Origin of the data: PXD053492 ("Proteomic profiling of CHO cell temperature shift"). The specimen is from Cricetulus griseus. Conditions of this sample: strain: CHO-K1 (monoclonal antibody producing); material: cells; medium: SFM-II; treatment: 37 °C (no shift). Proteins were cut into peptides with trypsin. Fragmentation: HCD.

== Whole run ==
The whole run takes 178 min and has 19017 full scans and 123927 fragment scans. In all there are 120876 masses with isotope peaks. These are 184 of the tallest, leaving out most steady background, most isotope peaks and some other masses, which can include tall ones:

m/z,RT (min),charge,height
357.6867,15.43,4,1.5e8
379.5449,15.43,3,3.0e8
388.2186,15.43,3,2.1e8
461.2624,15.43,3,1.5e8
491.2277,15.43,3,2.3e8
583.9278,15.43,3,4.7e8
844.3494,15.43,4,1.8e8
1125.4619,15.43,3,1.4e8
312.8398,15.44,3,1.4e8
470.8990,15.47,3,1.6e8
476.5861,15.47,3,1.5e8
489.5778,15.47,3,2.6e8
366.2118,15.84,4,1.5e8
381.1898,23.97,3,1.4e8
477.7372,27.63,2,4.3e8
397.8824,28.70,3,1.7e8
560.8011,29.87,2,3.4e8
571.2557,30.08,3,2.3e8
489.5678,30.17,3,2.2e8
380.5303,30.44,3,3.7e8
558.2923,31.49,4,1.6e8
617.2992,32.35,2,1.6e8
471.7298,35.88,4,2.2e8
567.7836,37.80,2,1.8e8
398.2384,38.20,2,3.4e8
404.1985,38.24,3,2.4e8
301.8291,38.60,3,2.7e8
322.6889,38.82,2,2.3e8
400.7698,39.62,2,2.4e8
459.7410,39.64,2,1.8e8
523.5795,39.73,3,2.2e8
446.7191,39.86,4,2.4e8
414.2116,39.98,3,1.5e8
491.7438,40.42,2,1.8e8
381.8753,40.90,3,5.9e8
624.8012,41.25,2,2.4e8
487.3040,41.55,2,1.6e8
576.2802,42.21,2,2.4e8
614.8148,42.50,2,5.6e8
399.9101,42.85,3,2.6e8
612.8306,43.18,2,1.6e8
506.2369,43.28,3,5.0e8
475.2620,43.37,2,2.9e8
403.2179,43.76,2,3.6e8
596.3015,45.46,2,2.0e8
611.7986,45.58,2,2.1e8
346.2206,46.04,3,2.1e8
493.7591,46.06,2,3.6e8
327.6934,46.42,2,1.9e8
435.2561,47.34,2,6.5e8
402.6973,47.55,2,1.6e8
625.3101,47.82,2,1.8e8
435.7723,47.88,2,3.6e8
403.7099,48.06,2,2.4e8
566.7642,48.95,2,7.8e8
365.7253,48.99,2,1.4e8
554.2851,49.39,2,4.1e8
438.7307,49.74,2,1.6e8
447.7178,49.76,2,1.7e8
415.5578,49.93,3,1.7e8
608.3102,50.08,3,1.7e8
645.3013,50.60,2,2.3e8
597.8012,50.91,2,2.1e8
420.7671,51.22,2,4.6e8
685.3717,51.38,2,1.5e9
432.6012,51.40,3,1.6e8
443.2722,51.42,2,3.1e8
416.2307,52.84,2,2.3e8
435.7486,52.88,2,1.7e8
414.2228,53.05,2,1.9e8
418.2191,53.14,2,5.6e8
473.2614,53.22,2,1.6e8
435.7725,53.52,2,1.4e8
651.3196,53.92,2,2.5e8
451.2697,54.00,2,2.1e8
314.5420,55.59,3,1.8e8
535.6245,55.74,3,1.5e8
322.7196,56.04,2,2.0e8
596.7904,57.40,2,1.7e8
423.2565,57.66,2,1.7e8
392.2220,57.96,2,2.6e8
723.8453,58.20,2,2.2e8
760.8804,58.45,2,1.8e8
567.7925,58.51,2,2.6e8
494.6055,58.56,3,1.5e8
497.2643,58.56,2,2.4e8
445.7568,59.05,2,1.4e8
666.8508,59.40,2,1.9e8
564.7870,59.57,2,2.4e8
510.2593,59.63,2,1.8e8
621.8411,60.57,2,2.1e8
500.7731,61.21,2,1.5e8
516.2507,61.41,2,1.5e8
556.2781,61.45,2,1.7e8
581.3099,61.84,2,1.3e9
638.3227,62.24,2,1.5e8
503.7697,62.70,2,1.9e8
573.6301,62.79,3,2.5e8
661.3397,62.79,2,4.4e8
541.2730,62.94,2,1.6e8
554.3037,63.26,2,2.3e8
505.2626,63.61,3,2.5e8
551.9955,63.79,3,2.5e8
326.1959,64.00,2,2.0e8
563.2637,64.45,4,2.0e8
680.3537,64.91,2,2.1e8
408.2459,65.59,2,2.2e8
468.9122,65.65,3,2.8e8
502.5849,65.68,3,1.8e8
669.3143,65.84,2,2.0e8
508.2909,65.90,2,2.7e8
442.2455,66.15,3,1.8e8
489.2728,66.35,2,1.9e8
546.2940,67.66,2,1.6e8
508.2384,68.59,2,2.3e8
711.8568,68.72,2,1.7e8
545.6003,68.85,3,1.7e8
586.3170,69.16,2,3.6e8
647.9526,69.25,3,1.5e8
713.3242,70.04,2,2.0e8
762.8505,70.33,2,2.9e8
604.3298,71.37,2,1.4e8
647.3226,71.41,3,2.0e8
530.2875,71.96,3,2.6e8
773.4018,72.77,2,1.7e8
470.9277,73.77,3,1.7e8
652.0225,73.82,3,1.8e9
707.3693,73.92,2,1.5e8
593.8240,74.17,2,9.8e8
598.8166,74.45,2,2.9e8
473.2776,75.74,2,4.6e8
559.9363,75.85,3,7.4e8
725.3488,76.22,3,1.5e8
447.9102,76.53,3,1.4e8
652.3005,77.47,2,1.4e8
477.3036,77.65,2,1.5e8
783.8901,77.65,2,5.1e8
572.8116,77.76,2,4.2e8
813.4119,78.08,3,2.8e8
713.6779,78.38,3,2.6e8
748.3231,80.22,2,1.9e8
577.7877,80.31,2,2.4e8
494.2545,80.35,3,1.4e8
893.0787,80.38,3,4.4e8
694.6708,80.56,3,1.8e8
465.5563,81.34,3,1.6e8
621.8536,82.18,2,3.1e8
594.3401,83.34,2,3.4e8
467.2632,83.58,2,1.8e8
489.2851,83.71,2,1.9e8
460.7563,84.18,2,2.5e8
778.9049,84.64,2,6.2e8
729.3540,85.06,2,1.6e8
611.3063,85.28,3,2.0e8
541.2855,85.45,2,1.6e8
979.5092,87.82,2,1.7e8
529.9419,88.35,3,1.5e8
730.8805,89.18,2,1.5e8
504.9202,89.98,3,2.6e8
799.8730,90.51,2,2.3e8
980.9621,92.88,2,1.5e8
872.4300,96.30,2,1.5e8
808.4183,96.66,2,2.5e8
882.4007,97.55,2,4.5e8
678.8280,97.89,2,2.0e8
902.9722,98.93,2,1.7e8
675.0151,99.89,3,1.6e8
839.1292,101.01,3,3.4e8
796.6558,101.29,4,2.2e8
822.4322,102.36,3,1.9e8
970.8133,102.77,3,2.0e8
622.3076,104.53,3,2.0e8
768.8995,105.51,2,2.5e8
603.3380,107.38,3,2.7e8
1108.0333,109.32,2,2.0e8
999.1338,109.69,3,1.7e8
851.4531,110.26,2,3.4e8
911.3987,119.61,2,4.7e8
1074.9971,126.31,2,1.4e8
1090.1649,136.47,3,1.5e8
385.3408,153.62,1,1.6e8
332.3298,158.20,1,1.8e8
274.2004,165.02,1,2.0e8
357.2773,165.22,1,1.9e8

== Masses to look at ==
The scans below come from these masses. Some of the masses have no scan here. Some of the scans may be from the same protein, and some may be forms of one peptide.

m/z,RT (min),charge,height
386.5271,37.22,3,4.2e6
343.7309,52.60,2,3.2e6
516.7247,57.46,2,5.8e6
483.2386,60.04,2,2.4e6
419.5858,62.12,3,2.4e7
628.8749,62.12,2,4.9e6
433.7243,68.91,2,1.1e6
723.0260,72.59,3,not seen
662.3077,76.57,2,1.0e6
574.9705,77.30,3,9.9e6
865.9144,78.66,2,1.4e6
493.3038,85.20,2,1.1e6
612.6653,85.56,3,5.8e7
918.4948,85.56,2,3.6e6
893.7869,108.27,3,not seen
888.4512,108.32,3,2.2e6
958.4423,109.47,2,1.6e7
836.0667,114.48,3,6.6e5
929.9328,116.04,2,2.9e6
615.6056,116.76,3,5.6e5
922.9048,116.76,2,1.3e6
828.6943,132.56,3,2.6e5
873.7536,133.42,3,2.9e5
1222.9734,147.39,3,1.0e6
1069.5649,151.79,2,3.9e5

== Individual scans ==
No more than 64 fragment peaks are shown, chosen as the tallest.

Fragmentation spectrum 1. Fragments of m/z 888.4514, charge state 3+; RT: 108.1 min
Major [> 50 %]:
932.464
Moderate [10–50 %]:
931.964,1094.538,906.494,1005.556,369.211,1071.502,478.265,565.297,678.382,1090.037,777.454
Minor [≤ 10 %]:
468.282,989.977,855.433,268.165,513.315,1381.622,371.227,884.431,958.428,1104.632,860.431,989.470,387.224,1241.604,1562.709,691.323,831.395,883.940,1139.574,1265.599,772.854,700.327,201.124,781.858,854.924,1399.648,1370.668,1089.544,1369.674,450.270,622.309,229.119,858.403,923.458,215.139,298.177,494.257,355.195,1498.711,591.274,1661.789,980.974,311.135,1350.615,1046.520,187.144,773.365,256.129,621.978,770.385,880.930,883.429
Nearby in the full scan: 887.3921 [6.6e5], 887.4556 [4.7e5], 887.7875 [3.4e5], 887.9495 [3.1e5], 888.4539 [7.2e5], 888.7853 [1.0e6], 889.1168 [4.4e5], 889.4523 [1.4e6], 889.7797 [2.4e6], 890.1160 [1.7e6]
Peak labels: b3-H2O (268.165), b4-H2O (369.211), b4 (387.224), b5-H2O (468.282), int. PGPLE (494.257), y4 (513.315), y14 2+ (854.924), y14 2+ M+1 (855.433), y7 (860.431), y15 2+ (883.429), y16-NH3 2+ (923.458), y16 2+ (931.964), y17-NH3 2+ (980.974), y17 2+ (989.470), y17 2+ M+1 (989.977), y19 2+ (1089.544), y9 (1094.538), y10 (1241.604), y11 (1369.674), y11 M+1 (1370.668), y12 (1498.711)
Leading candidate: ATLTVSLDPGPLEQFPHSMEPQLR
Assignment confidence: high, 99%
Source protein: Ribosome assembly factor mrt4 (Mrto4, A0A8C2QDM1)

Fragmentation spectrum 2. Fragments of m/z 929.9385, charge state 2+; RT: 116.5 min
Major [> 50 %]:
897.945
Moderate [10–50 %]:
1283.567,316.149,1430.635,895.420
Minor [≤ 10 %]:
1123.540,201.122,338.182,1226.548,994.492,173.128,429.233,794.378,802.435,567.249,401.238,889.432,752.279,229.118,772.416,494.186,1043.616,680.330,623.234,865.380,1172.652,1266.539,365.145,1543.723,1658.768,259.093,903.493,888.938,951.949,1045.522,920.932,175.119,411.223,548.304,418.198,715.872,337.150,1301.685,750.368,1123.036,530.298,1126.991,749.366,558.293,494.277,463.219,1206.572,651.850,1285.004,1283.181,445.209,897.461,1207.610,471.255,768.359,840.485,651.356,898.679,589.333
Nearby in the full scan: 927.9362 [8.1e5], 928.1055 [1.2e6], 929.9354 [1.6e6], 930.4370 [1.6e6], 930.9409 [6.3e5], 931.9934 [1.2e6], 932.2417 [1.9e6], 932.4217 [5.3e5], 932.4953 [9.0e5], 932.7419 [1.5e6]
Peak labels: a2 (173.128), y1 (175.119), b2 (201.122), int. LD (229.118), b3 (316.149), y2 (338.182), a4 (401.238), b4-H2O (411.223), b4 (429.233), b5-H2O (558.293), y4 (567.249), y5 (680.330), y6 (794.378), b8 (865.380), y7 (895.420), precursor-H2O 2+ (920.932), y8 (994.492), y9 (1123.540), y10 (1226.548), y11-NH3 (1266.539), y11 (1283.567), y12 (1430.635), y13 (1543.723)
Leading candidate: SLDLFGCEVTNLNDYR
Assignment confidence: high, 99%
Source protein: Acidic leucine-rich nuclear phosphoprotein 32 family member (Anp32b, A0A8C2LFU1)

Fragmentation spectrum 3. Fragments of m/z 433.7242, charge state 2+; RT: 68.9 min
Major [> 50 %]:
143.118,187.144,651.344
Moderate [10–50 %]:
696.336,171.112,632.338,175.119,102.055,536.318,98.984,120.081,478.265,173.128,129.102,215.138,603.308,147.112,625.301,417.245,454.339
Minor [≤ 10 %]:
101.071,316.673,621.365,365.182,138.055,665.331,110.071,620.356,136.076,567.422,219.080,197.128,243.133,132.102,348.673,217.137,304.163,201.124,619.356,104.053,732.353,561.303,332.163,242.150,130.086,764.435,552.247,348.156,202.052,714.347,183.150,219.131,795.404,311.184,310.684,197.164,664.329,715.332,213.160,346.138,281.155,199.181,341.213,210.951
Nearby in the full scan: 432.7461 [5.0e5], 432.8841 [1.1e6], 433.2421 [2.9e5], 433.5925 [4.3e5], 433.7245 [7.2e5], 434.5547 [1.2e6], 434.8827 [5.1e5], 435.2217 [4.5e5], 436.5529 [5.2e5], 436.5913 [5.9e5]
Peak labels: immonium M (104.053), y1-H2O (129.102), y1-NH3 (130.086), a2 (143.118), y1 (147.112), b2 (171.112), b3 (242.150), y5-CH4SO 2+ (316.673), int. AM(ox)L (332.163), y2-NH3 (348.156), y5 2+ (348.673), y2 (365.182), y3 (478.265), y4-CH4SO (561.303), y4 (625.301), y5-CH4SO (632.338), y5 (696.336), y6 (795.404)
Leading candidate: AVAM(ox)LW(diox)K
Assignment confidence: fairly high, 90%
Source protein: Succinate dehydrogenase [ubiquinone] cytochrome b small subunit (Sdhd, A0A8C2MWA6)

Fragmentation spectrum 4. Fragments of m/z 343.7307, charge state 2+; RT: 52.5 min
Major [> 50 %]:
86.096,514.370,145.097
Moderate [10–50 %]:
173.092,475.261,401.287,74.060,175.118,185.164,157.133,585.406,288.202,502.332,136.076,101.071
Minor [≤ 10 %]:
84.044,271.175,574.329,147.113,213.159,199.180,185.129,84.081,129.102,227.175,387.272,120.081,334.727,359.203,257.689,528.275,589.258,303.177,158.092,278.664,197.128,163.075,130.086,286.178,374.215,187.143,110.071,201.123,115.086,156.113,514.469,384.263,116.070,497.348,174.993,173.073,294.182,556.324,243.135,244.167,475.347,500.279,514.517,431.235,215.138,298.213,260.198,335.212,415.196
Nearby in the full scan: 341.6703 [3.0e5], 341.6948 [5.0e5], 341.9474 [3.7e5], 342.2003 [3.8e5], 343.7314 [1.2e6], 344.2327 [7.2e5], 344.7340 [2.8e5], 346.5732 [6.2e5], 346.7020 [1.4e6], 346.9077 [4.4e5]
Peak labels: nothing assigned
Leading candidate: unassigned

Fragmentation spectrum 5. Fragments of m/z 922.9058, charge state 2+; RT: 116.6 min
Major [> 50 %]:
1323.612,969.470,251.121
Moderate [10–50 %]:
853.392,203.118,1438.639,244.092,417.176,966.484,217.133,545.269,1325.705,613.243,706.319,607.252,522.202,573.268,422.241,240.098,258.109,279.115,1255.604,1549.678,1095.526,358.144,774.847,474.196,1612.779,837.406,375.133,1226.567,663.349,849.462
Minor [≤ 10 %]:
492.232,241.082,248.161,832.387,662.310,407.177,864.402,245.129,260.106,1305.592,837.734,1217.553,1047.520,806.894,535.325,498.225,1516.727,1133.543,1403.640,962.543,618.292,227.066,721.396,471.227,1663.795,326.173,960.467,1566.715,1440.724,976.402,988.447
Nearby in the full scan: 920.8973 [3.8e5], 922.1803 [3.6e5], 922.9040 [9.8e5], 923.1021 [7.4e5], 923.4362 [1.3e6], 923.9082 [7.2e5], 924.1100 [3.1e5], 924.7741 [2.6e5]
Peak labels: int. QD (244.092), y2 (248.161), a2 (251.121), int. MQ (260.106), b2 (279.115), int. PME (358.144), int. MQD (375.133), b3 (407.177), int. PMEI (471.227), y4 (492.232), b4 (522.202), y5 (607.252), int. PMEIF (618.292), y11 2+ (662.310), y6 (706.319), y13-H2O 2+ (774.847), y7 (853.392), y8 (966.484), y9 (1095.526), y10 (1226.567), y11-H2O (1305.592), y11 (1323.612), y12 (1438.639), y13-NH3 (1549.678), y13 (1566.715)
Leading candidate: FMQDPMEIFVDDETK
Assignment confidence: high, 99%
Source protein: RNA helicase (Ddx39b, A0A9J7EX36)
Probable co-eluting peptide: EQPFGDGVPLDGDDPEHIQWIFQK, 3+, precursor 923.10. Ions: b2 (258.109), y3 (422.241), y4 (535.325), y6 (849.462), y7 (962.543), y10 (1325.705), y11 (1440.724), y13 (1612.779)

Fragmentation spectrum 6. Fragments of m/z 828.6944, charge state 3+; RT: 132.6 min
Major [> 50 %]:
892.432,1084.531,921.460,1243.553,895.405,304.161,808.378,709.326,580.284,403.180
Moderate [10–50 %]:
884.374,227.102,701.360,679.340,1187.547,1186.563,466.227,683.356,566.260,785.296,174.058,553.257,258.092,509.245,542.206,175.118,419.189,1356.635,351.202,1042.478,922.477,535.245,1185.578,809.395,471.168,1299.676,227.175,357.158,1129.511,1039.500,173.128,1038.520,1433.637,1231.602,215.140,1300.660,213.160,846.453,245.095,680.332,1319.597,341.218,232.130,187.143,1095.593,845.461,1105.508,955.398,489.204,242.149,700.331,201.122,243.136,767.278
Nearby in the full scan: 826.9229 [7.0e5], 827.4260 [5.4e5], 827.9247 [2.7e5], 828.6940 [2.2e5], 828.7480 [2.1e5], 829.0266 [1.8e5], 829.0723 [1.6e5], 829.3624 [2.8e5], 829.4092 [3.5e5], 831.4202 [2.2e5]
Peak labels: b1 (174.058), y1 (175.118), b2 (245.095), int. PEED (471.168), y4 (509.245), int. PEEDA (542.206), y5 (580.284), y6 (709.326), y7 (895.405), y8 (1042.478), y9 (1129.511), y11 (1243.553), y12 (1356.635)
Leading candidate: (ac)-MAPEEDAGGEVLGGSFWEAGNYR
Assignment confidence: high, 99%
Source protein: Protein kinase C and casein kinase II substrate protein 3 (Pacsin3, G3GYK0)

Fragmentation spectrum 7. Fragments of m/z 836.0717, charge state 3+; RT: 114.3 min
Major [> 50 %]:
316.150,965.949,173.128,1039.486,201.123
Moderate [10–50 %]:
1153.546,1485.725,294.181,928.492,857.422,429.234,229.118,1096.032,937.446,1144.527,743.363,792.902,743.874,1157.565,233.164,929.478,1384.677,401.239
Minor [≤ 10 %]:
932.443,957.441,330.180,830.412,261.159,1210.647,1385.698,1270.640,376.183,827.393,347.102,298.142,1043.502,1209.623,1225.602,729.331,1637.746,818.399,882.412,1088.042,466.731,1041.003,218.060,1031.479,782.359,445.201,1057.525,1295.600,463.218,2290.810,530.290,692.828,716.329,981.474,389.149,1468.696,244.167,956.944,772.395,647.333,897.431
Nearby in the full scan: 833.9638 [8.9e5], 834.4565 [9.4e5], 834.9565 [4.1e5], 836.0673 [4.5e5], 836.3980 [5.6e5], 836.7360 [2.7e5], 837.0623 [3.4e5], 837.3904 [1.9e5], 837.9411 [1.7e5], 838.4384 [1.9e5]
Relative to scan 2, this peptide measures about 647.33 Da heavier. Recurring here: that scan's b2, b3 and b4.
Peak labels: a2 (173.128), b2 (201.123), int. GC(cam) (218.060), int. LD (229.118), int. LF-CO (233.164), int. LF (261.159), y2 (294.181), b3-H2O (298.142), b3 (316.150), int. GC(cam)E (347.102), int. C(cam)EV (389.149), a4 (401.239), b4 (429.234), int. ESVF (463.218), y12 2+ (743.363), y13 2+ (792.902), y14 2+ (857.422), y7 (928.492), y15 2+ (937.446), y16-H2O 2+ (956.944), y16-NH3 2+ (957.441), y16 2+ (965.949), y17 2+ (1039.486), y8 (1043.502), y18 2+ (1096.032), y19-H2O 2+ (1144.527), y19 2+ (1153.546), y9 (1157.565), y10 (1270.640), y11 (1384.677), y12-NH3 (1468.696), y12 (1485.725)
Leading candidate: SLDLFGC(cam)EVTNLNDYRESVFK
Assignment confidence: fairly high, 90%
Source protein: Acidic leucine-rich nuclear phosphoprotein 32 family member (Anp32b, A0A8C2LFU1)

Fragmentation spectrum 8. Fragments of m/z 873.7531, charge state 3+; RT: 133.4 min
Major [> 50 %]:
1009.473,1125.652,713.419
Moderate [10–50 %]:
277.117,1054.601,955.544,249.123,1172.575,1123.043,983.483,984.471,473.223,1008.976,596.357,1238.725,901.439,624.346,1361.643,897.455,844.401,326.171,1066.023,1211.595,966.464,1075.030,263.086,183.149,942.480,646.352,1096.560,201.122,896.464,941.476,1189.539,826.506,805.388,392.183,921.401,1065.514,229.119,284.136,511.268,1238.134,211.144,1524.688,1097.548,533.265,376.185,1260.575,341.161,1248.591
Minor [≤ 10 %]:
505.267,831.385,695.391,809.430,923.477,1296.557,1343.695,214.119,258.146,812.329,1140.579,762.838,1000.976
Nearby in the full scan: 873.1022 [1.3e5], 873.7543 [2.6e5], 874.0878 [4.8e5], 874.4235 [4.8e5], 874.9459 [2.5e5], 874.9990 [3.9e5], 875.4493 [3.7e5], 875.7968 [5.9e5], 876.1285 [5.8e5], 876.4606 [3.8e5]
Peak labels: a2 (249.123), b2 (277.117), b3 (376.185), y4 (533.265), y5 (646.352), y6 (809.430), y14 2+ (844.401), y7 (896.464), y8-NH3 (966.464), y8 (983.483), y17 2+ (1008.976), y18 2+ (1065.514), y18 2+ M+1 (1066.023), y9 (1096.560), y10 (1211.595)
Leading candidate: FEVNISELPDEIDISSYIEQTR plus a sodium ion in place of a proton (+21.982 Da), site not determined
Assignment confidence: fairly high, 90%
Source protein: RNA helicase (Ddx39b, A0A9J7EX36)

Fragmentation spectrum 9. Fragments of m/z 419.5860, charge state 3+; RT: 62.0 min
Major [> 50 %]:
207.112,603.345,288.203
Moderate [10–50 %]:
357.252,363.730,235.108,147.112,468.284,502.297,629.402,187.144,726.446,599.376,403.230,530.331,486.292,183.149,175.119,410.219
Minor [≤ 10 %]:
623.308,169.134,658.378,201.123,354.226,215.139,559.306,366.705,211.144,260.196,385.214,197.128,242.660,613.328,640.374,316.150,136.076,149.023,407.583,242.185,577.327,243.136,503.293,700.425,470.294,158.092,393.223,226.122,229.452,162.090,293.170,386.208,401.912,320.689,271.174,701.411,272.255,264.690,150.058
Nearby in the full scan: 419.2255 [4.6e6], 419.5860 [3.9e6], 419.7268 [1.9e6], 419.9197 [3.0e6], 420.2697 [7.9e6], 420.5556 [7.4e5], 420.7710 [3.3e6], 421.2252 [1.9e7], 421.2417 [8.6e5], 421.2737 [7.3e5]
Peak labels: y1 (147.112), b2 (242.185), y2 (260.196), b6-H2O 2+ (320.689), y3 (357.252), y4-H2O (468.284), b4 (470.294), y4 (486.292), y5 (599.376), b6-H2O (640.374), b6 (658.378), y6 (700.425)
Leading candidate: LKDISTLEPLK
Assignment confidence: low, 50%
Other candidates: IKDLSTIEPLK [low, 50%]
The sequence fits with Ile and with Leu.
Source protein: Acidic leucine-rich nuclear phosphoprotein 32 family member (Anp32b, A0A8C2LFU1)

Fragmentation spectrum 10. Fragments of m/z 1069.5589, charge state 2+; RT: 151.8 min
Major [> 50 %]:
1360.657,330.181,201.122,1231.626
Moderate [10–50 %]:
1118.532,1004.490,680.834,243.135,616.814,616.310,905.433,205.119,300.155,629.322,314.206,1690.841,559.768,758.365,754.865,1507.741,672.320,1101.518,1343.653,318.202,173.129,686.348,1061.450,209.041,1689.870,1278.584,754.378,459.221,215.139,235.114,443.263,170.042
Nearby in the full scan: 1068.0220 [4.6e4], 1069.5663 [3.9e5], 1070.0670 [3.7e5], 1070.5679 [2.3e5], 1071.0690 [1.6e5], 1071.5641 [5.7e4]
Peak labels: int. LS-CO (173.129), int. LS (201.122), y2 (205.119), a2 (215.139), b2 (243.135), b3 (300.155), int. LSL (314.206), y3 (318.202), b6 (629.322), b7 (758.365), b8 (905.433), b9 (1004.490), b10-NH3 (1101.518), b10 (1118.532), b11 (1231.626), b12-NH3 (1343.653), b12 (1360.657), b13 (1507.741), b15-H2O (1689.870), b15-NH3 (1690.841)
Leading candidate: IEGLTDEFVNLEFLSLISV
Assignment confidence: high, 99%
Source protein: Acidic leucine-rich nuclear phosphoprotein 32 family member (Anp32b, A0A8C2LFU1)

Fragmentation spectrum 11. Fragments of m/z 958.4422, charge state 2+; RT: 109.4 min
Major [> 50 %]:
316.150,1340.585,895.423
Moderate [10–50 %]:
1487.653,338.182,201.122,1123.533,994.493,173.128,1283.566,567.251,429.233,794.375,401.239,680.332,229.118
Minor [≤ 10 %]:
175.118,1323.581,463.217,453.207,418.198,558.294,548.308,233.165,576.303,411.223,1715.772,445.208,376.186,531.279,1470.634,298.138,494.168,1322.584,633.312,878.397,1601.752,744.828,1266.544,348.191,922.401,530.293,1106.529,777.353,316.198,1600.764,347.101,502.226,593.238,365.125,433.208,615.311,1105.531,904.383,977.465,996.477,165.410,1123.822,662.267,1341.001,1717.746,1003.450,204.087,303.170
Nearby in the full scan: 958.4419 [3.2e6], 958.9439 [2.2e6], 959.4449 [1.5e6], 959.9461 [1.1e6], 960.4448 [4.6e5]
Compared with scan 2, this peptide measures about 57.01 Da heavier. Shared peaks include that scan's y1, y2, y4, y5, y6, y7, y8 and y9. Shifted by that mass: that scan's b8 to 922.401, y10 to 1283.566, y11 to 1340.585, y12 to 1487.653.
Peak labels: a2 (173.128), y1 (175.118), b2 (201.122), int. LD (229.118), b3-H2O (298.138), b3 (316.150), y2 (338.182), int. GC(cam)E (347.101), int. FGC(cam) (365.125), int. DLF (376.186), a4 (401.239), b4-H2O (411.223), b4 (429.233), int. DLFG (433.208), y3 (453.207), int. FGC(cam)E (494.168), a5 (548.308), b5-H2O (558.294), y4 (567.251), b5 (576.303), b6-H2O (615.311), y5 (680.332), y6-NH3 (777.353), y6 (794.375), y7-NH3 (878.397), y7 (895.423), b8-H2O (904.383), b8 (922.401), y8-NH3 (977.465), y8 (994.493), b9-H2O (1003.450), y9-H2O (1105.531), y9-H2O M+1 (1106.529), y9 (1123.533), y10-NH3 (1266.544), y10 (1283.566), y11-H2O (1322.584), y11 (1340.585), y12-NH3 (1470.634), y12 (1487.653), y14 (1715.772)
Leading candidate: SLDLFGC(cam)EVTNLNDYR
Assignment confidence: high, 99%
Source protein: Acidic leucine-rich nuclear phosphoprotein 32 family member (Anp32b, A0A8C2LFU1)

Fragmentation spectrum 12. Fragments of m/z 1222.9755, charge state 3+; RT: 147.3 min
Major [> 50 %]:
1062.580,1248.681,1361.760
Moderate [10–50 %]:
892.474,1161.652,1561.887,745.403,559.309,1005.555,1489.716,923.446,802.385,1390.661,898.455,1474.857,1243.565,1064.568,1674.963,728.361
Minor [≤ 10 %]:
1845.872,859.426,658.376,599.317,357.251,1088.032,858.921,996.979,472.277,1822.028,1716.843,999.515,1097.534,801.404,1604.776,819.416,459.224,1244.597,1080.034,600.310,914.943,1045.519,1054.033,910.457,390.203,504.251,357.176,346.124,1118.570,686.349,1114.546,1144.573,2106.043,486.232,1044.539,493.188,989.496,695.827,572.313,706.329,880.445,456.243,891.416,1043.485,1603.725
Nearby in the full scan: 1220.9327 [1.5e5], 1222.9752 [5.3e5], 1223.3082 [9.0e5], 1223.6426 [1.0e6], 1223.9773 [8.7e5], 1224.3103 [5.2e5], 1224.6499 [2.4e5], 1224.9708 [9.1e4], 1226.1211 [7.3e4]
Peak labels: int. TDE (346.124), int. NLE (357.176), y3 (357.251), int. LEF (390.203), int. VNLE (456.243), y4 (472.277), b5 (486.232), y5 (559.309), y11-H2O 2+ (572.313), b6 (599.317), y6 (658.376), b13 2+ (695.827), b7 (728.361), y7 (745.403), b15 2+ (802.385), b16 2+ (858.921), b16 2+ M+1 (859.426), b9-H2O (880.445), y8 (892.474), b9 (898.455), b17-NH3 2+ (914.943), b17 2+ (923.446), b18 2+ (996.979), b10 (999.515), y9 (1005.555), y10 (1062.580), b20-H2O 2+ (1088.032), b11 (1114.546), b21-H2O 2+ (1144.573), y11 (1161.652), b12 (1243.565), y12 (1248.681), y13 (1361.760), b13 (1390.661), y14 (1474.857), b14 (1489.716), y15 (1561.887), y16 (1674.963), b16 (1716.843), y17 (1822.028), b17 (1845.872), b19 (2106.043)
Leading candidate: ANDGKIEGLTDEFVNLEFLSLISVGLFSVSDLPK
Assignment confidence: high, 99%
Source protein: Acidic leucine-rich nuclear phosphoprotein 32 family member (Anp32b, A0A8C2LFU1)

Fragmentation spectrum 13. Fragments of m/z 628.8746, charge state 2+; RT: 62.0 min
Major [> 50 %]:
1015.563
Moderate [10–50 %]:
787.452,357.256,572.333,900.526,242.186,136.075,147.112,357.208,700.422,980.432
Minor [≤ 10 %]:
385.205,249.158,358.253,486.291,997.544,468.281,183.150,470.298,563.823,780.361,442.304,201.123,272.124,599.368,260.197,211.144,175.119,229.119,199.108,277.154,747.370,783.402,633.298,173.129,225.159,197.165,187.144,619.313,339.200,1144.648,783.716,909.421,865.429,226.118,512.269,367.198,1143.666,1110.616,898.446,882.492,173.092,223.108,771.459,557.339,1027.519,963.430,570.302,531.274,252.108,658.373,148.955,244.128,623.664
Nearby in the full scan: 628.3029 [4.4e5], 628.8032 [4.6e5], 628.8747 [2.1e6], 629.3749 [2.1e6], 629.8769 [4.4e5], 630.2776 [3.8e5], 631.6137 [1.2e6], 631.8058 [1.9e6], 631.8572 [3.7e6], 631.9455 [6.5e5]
Peak labels: y1 (147.112), int. IS-CO (173.129), int. PL-CO (183.150), int. IS (201.123), int. PL (211.144), b2-NH3 (225.159), int. DI (229.119), b2 (242.186), int. KD (244.128), y2 (260.197), b3-H2O (339.200), b3 (357.208), a4 (442.304), y4-H2O (468.281), b4 (470.298), y4 (486.291), y10-NH3 2+ (563.823), y10 2+ (572.333), y5 (599.368), b6 (658.373), y6 (700.422), b7 (771.459), y7 (787.452), b8-H2O (882.492), y8 (900.526), b9 (997.544), y9 (1015.563), y10 (1143.666)
Leading candidate: LKDISTLEPLK
Assignment confidence: low, 50%
Other candidates: IKDLSTIEPLK [low, 50%]
The sequence fits with Ile and with Leu.
Source protein: Acidic leucine-rich nuclear phosphoprotein 32 family member (Anp32b, A0A8C2LFU1)

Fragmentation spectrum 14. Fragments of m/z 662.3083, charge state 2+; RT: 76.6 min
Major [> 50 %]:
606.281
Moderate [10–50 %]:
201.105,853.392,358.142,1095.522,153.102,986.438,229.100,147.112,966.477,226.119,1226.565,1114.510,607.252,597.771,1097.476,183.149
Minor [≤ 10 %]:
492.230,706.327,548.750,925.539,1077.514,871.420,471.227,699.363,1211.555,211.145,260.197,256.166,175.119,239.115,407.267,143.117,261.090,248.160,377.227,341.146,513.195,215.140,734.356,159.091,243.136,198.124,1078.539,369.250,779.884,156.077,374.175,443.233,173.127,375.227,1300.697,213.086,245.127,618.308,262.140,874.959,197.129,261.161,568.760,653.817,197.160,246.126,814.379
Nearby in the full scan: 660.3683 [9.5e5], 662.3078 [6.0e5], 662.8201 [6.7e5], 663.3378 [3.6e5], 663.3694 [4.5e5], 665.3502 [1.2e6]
Against scan 5, this peptide measures about 521.19 Da lighter. Recurring here: that scan's y2, y4, y5, y6, y7, y8, y9 and y10.
Peak labels: y1 (147.112), a2 (201.105), b2 (229.100), y2 (248.160), b3 (358.142), int. MEI (374.175), a4 (443.233), b4 (471.227), y4 (492.230), y5 (607.252), y6 (706.327), b7-H2O (814.379), y7 (853.392), y8 (966.477), y9-H2O (1077.514), y9 (1095.522), y10 (1226.565)
Leading candidate: PMEIFVDDETK
Assignment confidence: high, 99%
Source protein: RNA helicase (Ddx39b, A0A9J7EX36)

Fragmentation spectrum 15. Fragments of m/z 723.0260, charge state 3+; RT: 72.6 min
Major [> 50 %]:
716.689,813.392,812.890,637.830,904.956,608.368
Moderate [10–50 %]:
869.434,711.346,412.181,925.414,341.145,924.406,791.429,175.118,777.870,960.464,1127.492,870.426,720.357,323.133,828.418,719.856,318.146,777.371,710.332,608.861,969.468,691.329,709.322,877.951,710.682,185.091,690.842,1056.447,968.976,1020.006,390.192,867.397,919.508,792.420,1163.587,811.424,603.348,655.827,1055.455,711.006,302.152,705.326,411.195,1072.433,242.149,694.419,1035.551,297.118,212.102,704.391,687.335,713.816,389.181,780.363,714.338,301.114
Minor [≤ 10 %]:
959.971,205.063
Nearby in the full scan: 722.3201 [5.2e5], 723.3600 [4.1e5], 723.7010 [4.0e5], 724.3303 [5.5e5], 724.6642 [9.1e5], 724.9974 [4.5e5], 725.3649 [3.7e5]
Peak labels: y1 (175.118), b2-H2O (212.102), b3-NH3 (341.145), b4-H2O (411.195), b4-NH3 (412.181), y5 (603.348), y11 2+ (655.827), y6 (704.391), y12-NH3 2+ (711.346), precursor-H2O 3+ (716.689), y12 2+ (719.856), y12 2+ M+1 (720.357), y13 2+ (777.371), y13 2+ M+1 (777.870), y7 (791.429), y14 2+ (812.890), y14 2+ M+1 (813.392), y15 2+ (869.434), y16 2+ (904.956), y8 (919.508), y17-H2O 2+ (959.971), y17-NH3 2+ (960.464), y17 2+ (968.976), y10 (1163.587)
Leading candidate: QTQALADQFEDKSTSVLER selected as M+1
Assignment confidence: high, 99%
Source protein: Tetratricopeptide repeat protein 27 (Ttc27, A0A9J7GCC2)

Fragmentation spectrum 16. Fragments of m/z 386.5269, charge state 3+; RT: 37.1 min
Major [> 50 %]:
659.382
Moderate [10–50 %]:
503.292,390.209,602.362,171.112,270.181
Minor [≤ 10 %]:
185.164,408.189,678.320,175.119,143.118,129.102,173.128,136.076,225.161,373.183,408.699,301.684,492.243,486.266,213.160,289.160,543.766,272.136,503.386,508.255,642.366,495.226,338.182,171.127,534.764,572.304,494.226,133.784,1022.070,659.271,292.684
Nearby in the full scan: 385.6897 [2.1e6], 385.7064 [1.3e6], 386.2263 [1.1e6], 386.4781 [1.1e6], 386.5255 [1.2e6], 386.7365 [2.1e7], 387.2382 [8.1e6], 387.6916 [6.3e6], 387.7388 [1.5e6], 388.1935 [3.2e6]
Peak labels: y1 (175.119), y3-H2O (373.183), y6 2+ (408.189), y4 (492.243), y8 2+ (508.255), y9-H2O 2+ (534.764), y9 2+ (543.766), y5 (678.320)
Leading candidate: AASLHWTSER
Assignment confidence: fairly high, 90%
Source protein: Succinate dehydrogenase [ubiquinone] cytochrome b small subunit (Sdhd, A0A8C2MWA6)
Probable co-eluting peptide: IGVITNR, 2+, precursor 386.74. Ions: b2 (171.112), b3 (270.181), y2 (289.160), y3 (390.209), y4 (503.292), y5 (602.362), y6 (659.382)

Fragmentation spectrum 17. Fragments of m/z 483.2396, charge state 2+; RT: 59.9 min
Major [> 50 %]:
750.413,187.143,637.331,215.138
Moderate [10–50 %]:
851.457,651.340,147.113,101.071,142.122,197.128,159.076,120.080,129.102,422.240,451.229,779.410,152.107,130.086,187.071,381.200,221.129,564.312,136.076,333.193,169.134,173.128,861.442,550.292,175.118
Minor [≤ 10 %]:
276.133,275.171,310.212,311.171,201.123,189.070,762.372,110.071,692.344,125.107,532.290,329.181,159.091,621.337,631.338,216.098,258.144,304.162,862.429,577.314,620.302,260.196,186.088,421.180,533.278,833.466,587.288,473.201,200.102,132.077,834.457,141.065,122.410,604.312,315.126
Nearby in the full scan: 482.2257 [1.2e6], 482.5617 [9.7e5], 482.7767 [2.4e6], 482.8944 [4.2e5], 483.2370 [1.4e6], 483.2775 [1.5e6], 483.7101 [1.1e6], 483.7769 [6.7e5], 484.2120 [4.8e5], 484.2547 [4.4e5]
Peak labels: immonium Q (101.071), immonium F (120.080), a2 (159.076), y1 (175.118), b2 (187.071), y2 (304.162), int. QSI-H2O (311.171), b3 (315.126), int. QSI (329.181), y6-H2O 2+ (381.200), y3 (451.229), y4 (564.312), y5 (651.340), y6-NH3 (762.372), y6 (779.410)
Leading candidate: DAQSIFER
Assignment confidence: fairly high, 90%
Source protein: E3 ubiquitin-protein ligase RNF113A (LOC100751742, G3HNI2)
Probable co-eluting peptide: LTLSQFQK, 2+, precursor 482.78. Ions: y1 (147.113), b2 (215.138), y2 (275.171), y3 (422.240), y5 (637.331), y6 (750.413), y7 (851.457)

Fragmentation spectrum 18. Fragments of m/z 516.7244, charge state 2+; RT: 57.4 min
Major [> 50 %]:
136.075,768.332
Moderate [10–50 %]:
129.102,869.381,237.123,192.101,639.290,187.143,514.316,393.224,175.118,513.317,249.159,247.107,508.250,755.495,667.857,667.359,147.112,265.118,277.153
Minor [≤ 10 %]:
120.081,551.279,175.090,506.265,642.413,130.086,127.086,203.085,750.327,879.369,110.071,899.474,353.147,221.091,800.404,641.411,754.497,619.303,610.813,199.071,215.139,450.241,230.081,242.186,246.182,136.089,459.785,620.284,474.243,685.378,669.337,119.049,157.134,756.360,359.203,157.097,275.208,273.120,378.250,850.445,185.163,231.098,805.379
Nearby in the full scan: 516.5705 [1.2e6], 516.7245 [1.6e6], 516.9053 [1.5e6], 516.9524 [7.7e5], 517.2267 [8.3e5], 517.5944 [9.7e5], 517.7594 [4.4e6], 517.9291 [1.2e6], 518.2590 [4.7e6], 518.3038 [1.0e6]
Peak labels: immonium F (120.081), immonium Y (136.075), y1 (175.118), int. TE (231.098), a2 (237.123), b2-H2O (247.107), b2 (265.118), y3 (393.224), y4 (508.250), y5 (639.290), y6-H2O (750.327), y6 (768.332), y7 (869.381)
Leading candidate: YTEMDFAR
Assignment confidence: high, 99%
Source protein: Ribosome assembly factor mrt4 (Mrto4, A0A8C2QDM1)

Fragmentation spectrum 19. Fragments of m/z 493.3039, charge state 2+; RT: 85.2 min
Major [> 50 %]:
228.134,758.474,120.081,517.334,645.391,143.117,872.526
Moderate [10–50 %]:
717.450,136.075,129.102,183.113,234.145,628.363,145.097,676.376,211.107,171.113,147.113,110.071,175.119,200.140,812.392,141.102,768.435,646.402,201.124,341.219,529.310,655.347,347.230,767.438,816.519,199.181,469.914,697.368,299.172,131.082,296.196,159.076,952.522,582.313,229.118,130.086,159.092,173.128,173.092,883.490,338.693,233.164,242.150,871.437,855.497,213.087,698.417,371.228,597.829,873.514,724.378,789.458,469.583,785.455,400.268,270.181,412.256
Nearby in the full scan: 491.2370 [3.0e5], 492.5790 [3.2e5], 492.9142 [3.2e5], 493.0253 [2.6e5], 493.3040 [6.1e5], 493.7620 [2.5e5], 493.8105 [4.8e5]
Peak labels: y1-H2O (129.102), y1-NH3 (130.086), y1 (147.113), a2 (200.140), b2-NH3 (211.107), b2 (228.134), y2 (234.145), int. LQG (299.172), b3 (341.219), y3 (347.230), y7-NH3 2+ (371.228), int. LQGL (412.256), y5 (517.334), y6-NH3 (628.363), y6 (645.391), y7 (758.474), y8-NH3 (855.497), y8 (872.526)
Leading candidate: LNLQGLLSK
Assignment confidence: high, 99%
Source protein: Tetratricopeptide repeat protein 27 (Ttc27, A0A9J7GCC2)

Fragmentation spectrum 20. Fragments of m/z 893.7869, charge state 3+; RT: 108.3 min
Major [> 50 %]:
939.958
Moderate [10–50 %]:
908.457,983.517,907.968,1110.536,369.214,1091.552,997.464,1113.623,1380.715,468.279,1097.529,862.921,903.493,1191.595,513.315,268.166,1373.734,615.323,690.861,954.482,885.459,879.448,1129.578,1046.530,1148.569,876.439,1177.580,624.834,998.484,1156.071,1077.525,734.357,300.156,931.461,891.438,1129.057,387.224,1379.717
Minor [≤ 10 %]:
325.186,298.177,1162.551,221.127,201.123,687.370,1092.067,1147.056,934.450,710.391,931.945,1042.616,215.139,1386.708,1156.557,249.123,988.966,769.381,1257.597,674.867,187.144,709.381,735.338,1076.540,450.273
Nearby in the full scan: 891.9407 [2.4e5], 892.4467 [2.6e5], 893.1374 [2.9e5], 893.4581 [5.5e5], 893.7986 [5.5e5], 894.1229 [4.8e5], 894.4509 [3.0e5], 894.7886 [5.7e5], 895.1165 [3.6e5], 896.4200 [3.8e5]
Against scan 1, this peptide measures about 16.01 Da heavier. Recurring here: that scan's b4 and y4. Moved by the same mass, divided by the ion's charge: that scan's y7 to 876.439, y9 to 1110.536, y10 to 1257.597, y14 2+ to 862.921, y15 2+ to 891.438.
Peak labels: b3-H2O (268.166), b4-H2O (369.214), b4 (387.224), b5-H2O (468.279), y4 (513.315), y14 2+ (862.921), y7 (876.439), y15 2+ (891.438), y16-NH3 2+ (931.461), y16 2+ (939.958), y17-NH3 2+ (988.966), y17 2+ (997.464), y9-CH4SO (1046.530), y19 2+ (1097.529), y9 (1110.536), y20 2+ (1147.056), y10 (1257.597)
Leading candidate: ATLTVSLDPGPLEQFPHSM(ox)EPQLR
Assignment confidence: fairly high, 90%
Source protein: Ribosome assembly factor mrt4 (Mrto4, A0A8C2QDM1)

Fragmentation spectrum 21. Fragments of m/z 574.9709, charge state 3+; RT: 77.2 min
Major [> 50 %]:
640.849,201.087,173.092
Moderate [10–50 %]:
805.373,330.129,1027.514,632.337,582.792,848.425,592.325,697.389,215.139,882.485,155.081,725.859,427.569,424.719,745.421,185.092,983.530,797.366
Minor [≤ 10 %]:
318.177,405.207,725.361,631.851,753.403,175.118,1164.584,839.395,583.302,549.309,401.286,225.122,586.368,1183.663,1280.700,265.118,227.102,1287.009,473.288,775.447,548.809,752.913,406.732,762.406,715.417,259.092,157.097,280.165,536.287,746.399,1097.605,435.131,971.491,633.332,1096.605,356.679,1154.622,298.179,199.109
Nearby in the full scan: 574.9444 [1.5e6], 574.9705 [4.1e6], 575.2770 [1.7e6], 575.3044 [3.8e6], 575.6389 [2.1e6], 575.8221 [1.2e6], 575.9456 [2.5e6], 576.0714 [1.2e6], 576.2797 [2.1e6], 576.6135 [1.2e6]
Peak labels: int. PS-CO (157.097), a2 (173.092), int. PS (185.092), b2 (201.087), int. LT (215.139), int. EE (259.092), y3 (318.177), b3 (330.129), y4 (405.207), y10 2+ (548.809), y10 2+ M+1 (549.309), y11 2+ (592.325), y12-H2O 2+ (631.851), y6 (632.337), y12 2+ (640.849), y13 2+ (697.389), y7 (745.421), y14-H2O 2+ (752.913), y14-NH3 2+ (753.403), y8 (882.485), y9 (983.530), y10 (1096.605), y10 M+1 (1097.605), y12 (1280.700)
Leading candidate: AEELPSLTHLNLSGNK
Assignment confidence: high, 99%
Source protein: Acidic leucine-rich nuclear phosphoprotein 32 family member (Anp32b, A0A8C2LFU1)

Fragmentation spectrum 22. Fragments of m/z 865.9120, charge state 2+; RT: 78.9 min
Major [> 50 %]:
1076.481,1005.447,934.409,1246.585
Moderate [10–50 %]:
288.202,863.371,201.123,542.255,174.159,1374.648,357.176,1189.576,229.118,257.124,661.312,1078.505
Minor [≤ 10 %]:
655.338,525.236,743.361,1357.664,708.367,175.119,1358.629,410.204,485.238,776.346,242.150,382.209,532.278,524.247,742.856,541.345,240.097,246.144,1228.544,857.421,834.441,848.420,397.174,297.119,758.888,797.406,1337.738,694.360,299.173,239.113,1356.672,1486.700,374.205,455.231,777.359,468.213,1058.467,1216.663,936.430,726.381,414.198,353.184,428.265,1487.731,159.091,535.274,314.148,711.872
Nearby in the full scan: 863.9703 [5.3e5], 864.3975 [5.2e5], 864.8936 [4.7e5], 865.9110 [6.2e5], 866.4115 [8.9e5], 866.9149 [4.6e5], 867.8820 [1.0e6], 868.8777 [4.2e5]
Peak labels: y1 (175.119), a2 (201.123), b2 (229.118), int. LQ (242.150), int. QQ (257.124), y2 (288.202), int. QGI (299.173), int. QQG (314.148), b3 (357.176), b4-NH3 (468.213), b4 (485.238), b5-H2O (524.247), b5-NH3 (525.236), y4 (532.278), b5 (542.255), b6 (655.338), y5 (661.312), b7-H2O (708.367), b7 (726.381), y14-H2O 2+ (742.856), y14-H2O 2+ M+1 (743.361), y6 (776.346), b8 (797.406), y7 (863.371), y8 (934.409), y9 (1005.447), y10-H2O (1058.467), y10 (1076.481), y11 (1189.576), y12 (1246.585), y13 (1374.648)
Leading candidate: DLQQGIAAASDEEDLR
Assignment confidence: high, 99%
Source protein: Protein kinase C and casein kinase II substrate protein 3 (Pacsin3, G3GYK0)

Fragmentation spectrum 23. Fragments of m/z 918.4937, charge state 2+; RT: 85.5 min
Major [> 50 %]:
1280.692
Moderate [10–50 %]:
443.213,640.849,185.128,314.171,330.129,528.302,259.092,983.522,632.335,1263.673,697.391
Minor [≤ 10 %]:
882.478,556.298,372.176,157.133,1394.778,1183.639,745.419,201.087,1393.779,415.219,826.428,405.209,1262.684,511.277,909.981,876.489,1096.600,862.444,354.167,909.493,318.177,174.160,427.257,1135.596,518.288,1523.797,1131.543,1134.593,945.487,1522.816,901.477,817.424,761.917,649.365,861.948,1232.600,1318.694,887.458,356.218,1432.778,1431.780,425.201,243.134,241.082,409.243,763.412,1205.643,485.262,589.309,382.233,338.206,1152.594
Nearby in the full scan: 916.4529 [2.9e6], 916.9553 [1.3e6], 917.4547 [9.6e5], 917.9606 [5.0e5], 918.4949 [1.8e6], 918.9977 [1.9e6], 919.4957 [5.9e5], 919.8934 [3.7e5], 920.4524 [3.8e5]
Compared with scan 21, this peptide measures about 113.08 Da heavier. Recurring here: scan 21's y6, y7, y8, y9, y10, y12, y12 2+ and y13 2+. Moved by the same mass: that scan's b2 to 314.171 (b3 here), b3 to 443.213 (b4 here).
Peak labels: a2 (157.133), b2 (185.128), int. AE (201.087), int. EE-H2O (241.082), int. EL (243.134), int. EE (259.092), b3 (314.171), y3 (318.177), int. AEE (330.129), int. EEL-H2O (354.167), int. EEL (372.176), y4 (405.209), a4 (415.219), b4-H2O (425.201), b4 (443.213), y5 (518.288), a5 (528.302), b5 (556.298), y6 (632.335), y12 2+ (640.849), int. PSLTHL (649.365), y13 2+ (697.391), y7 (745.419), y14 2+ (761.917), y15-H2O 2+ (817.424), y15 2+ (826.428), y16 2+ (861.948), y16 2+ M+1 (862.444), y8 (882.478), precursor-H2O 2+ (909.493), precursor-NH3 2+ (909.981), y9 (983.522), y10 (1096.600), y11 (1183.639), y12-H2O (1262.684), y12-NH3 (1263.673), y12 (1280.692), b12 (1318.694), y13 (1393.779), y13 M+1 (1394.778), b13 (1431.780), b13 M+1 (1432.778), y14 (1522.816)
Leading candidate: LAEELPSLTHLNLSGNK
Assignment confidence: high, 99%
Source protein: Acidic leucine-rich nuclear phosphoprotein 32 family member (Anp32b, A0A8C2LFU1)

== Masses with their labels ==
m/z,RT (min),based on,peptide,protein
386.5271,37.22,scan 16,AASLHWTSER,Sdhd
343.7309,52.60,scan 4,unassigned,-
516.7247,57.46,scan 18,YTEMDFAR,Mrto4
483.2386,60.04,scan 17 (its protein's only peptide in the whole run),DAQSIFER,E3 ubiquitin-protein ligase RNF113A (G3HNI2) (rests on one peptide)
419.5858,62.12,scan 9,LKDISTLEPLK (I or L uncertain),Anp32b
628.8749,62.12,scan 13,LKDISTLEPLK (I or L uncertain),Anp32b
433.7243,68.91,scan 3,AVAM(ox)LW(diox)K,Sdhd
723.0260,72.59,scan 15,QTQALADQFEDKSTSVLER selected as M+1,Ttc27
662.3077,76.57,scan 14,PMEIFVDDETK,Ddx39b
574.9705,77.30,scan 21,AEELPSLTHLNLSGNK,Anp32b
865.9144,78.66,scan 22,DLQQGIAAASDEEDLR,Pacsin3
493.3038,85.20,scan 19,LNLQGLLSK,Ttc27
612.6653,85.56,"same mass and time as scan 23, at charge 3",LAEELPSLTHLNLSGNK,Anp32b
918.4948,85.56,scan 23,LAEELPSLTHLNLSGNK,Anp32b
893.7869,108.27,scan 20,ATLTVSLDPGPLEQFPHSM(ox)EPQLR,Mrto4
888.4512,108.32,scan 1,ATLTVSLDPGPLEQFPHSMEPQLR,Mrto4
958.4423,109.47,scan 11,SLDLFGC(cam)EVTNLNDYR,Anp32b
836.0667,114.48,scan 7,SLDLFGC(cam)EVTNLNDYRESVFK,Anp32b
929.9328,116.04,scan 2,SLDLFGCEVTNLNDYR,Anp32b
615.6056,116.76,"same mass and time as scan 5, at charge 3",FMQDPMEIFVDDETK,Ddx39b
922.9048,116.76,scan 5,FMQDPMEIFVDDETK,Ddx39b
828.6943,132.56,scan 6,(ac)-MAPEEDAGGEVLGGSFWEAGNYR,Pacsin3
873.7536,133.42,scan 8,"FEVNISELPDEIDISSYIEQTR, carrying a sodium ion in place of a proton (+21.982 Da) at an undetermined site",Ddx39b
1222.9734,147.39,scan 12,ANDGKIEGLTDEFVNLEFLSLISVGLFSVSDLPK,Anp32b
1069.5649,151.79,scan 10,IEGLTDEFVNLEFLSLISV,Anp32b

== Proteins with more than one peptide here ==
- Scans 1, 18 and 20: 2 peptides of Ribosome assembly factor mrt4 (Mrto4, A0A8C2QDM1). These scans cover residues 120-127 and 132-155 of its 240 residues.
- Scans 2, 7, 9, 10, 11, 12, 13, 21 and 23: 7 peptides of Acidic leucine-rich nuclear phosphoprotein 32 family member (Anp32b, A0A8C2LFU1). These scans cover residues 29-62, 83-110 and 117-137 of its 272 residues.
- Scans 3 and 16: 2 peptides of Succinate dehydrogenase [ubiquinone] cytochrome b small subunit (Sdhd, A0A8C2MWA6). These scans cover residues 61-70 and 152-158 of its 159 residues.
- Scans 5, 8 and 14: 3 peptides of RNA helicase (Ddx39b, A0A9J7EX36). These scans cover residues 242-256 and 407-428 of its 428 residues.
- Scans 6 and 22: 2 peptides of Protein kinase C and casein kinase II substrate protein 3 (Pacsin3, G3GYK0). These scans cover residues 1-23 and 267-282 of its 426 residues.
- Scans 15 and 19: 2 peptides of Tetratricopeptide repeat protein 27 (Ttc27, A0A9J7GCC2). These scans cover residues 413-431 and 797-805 of its 847 residues.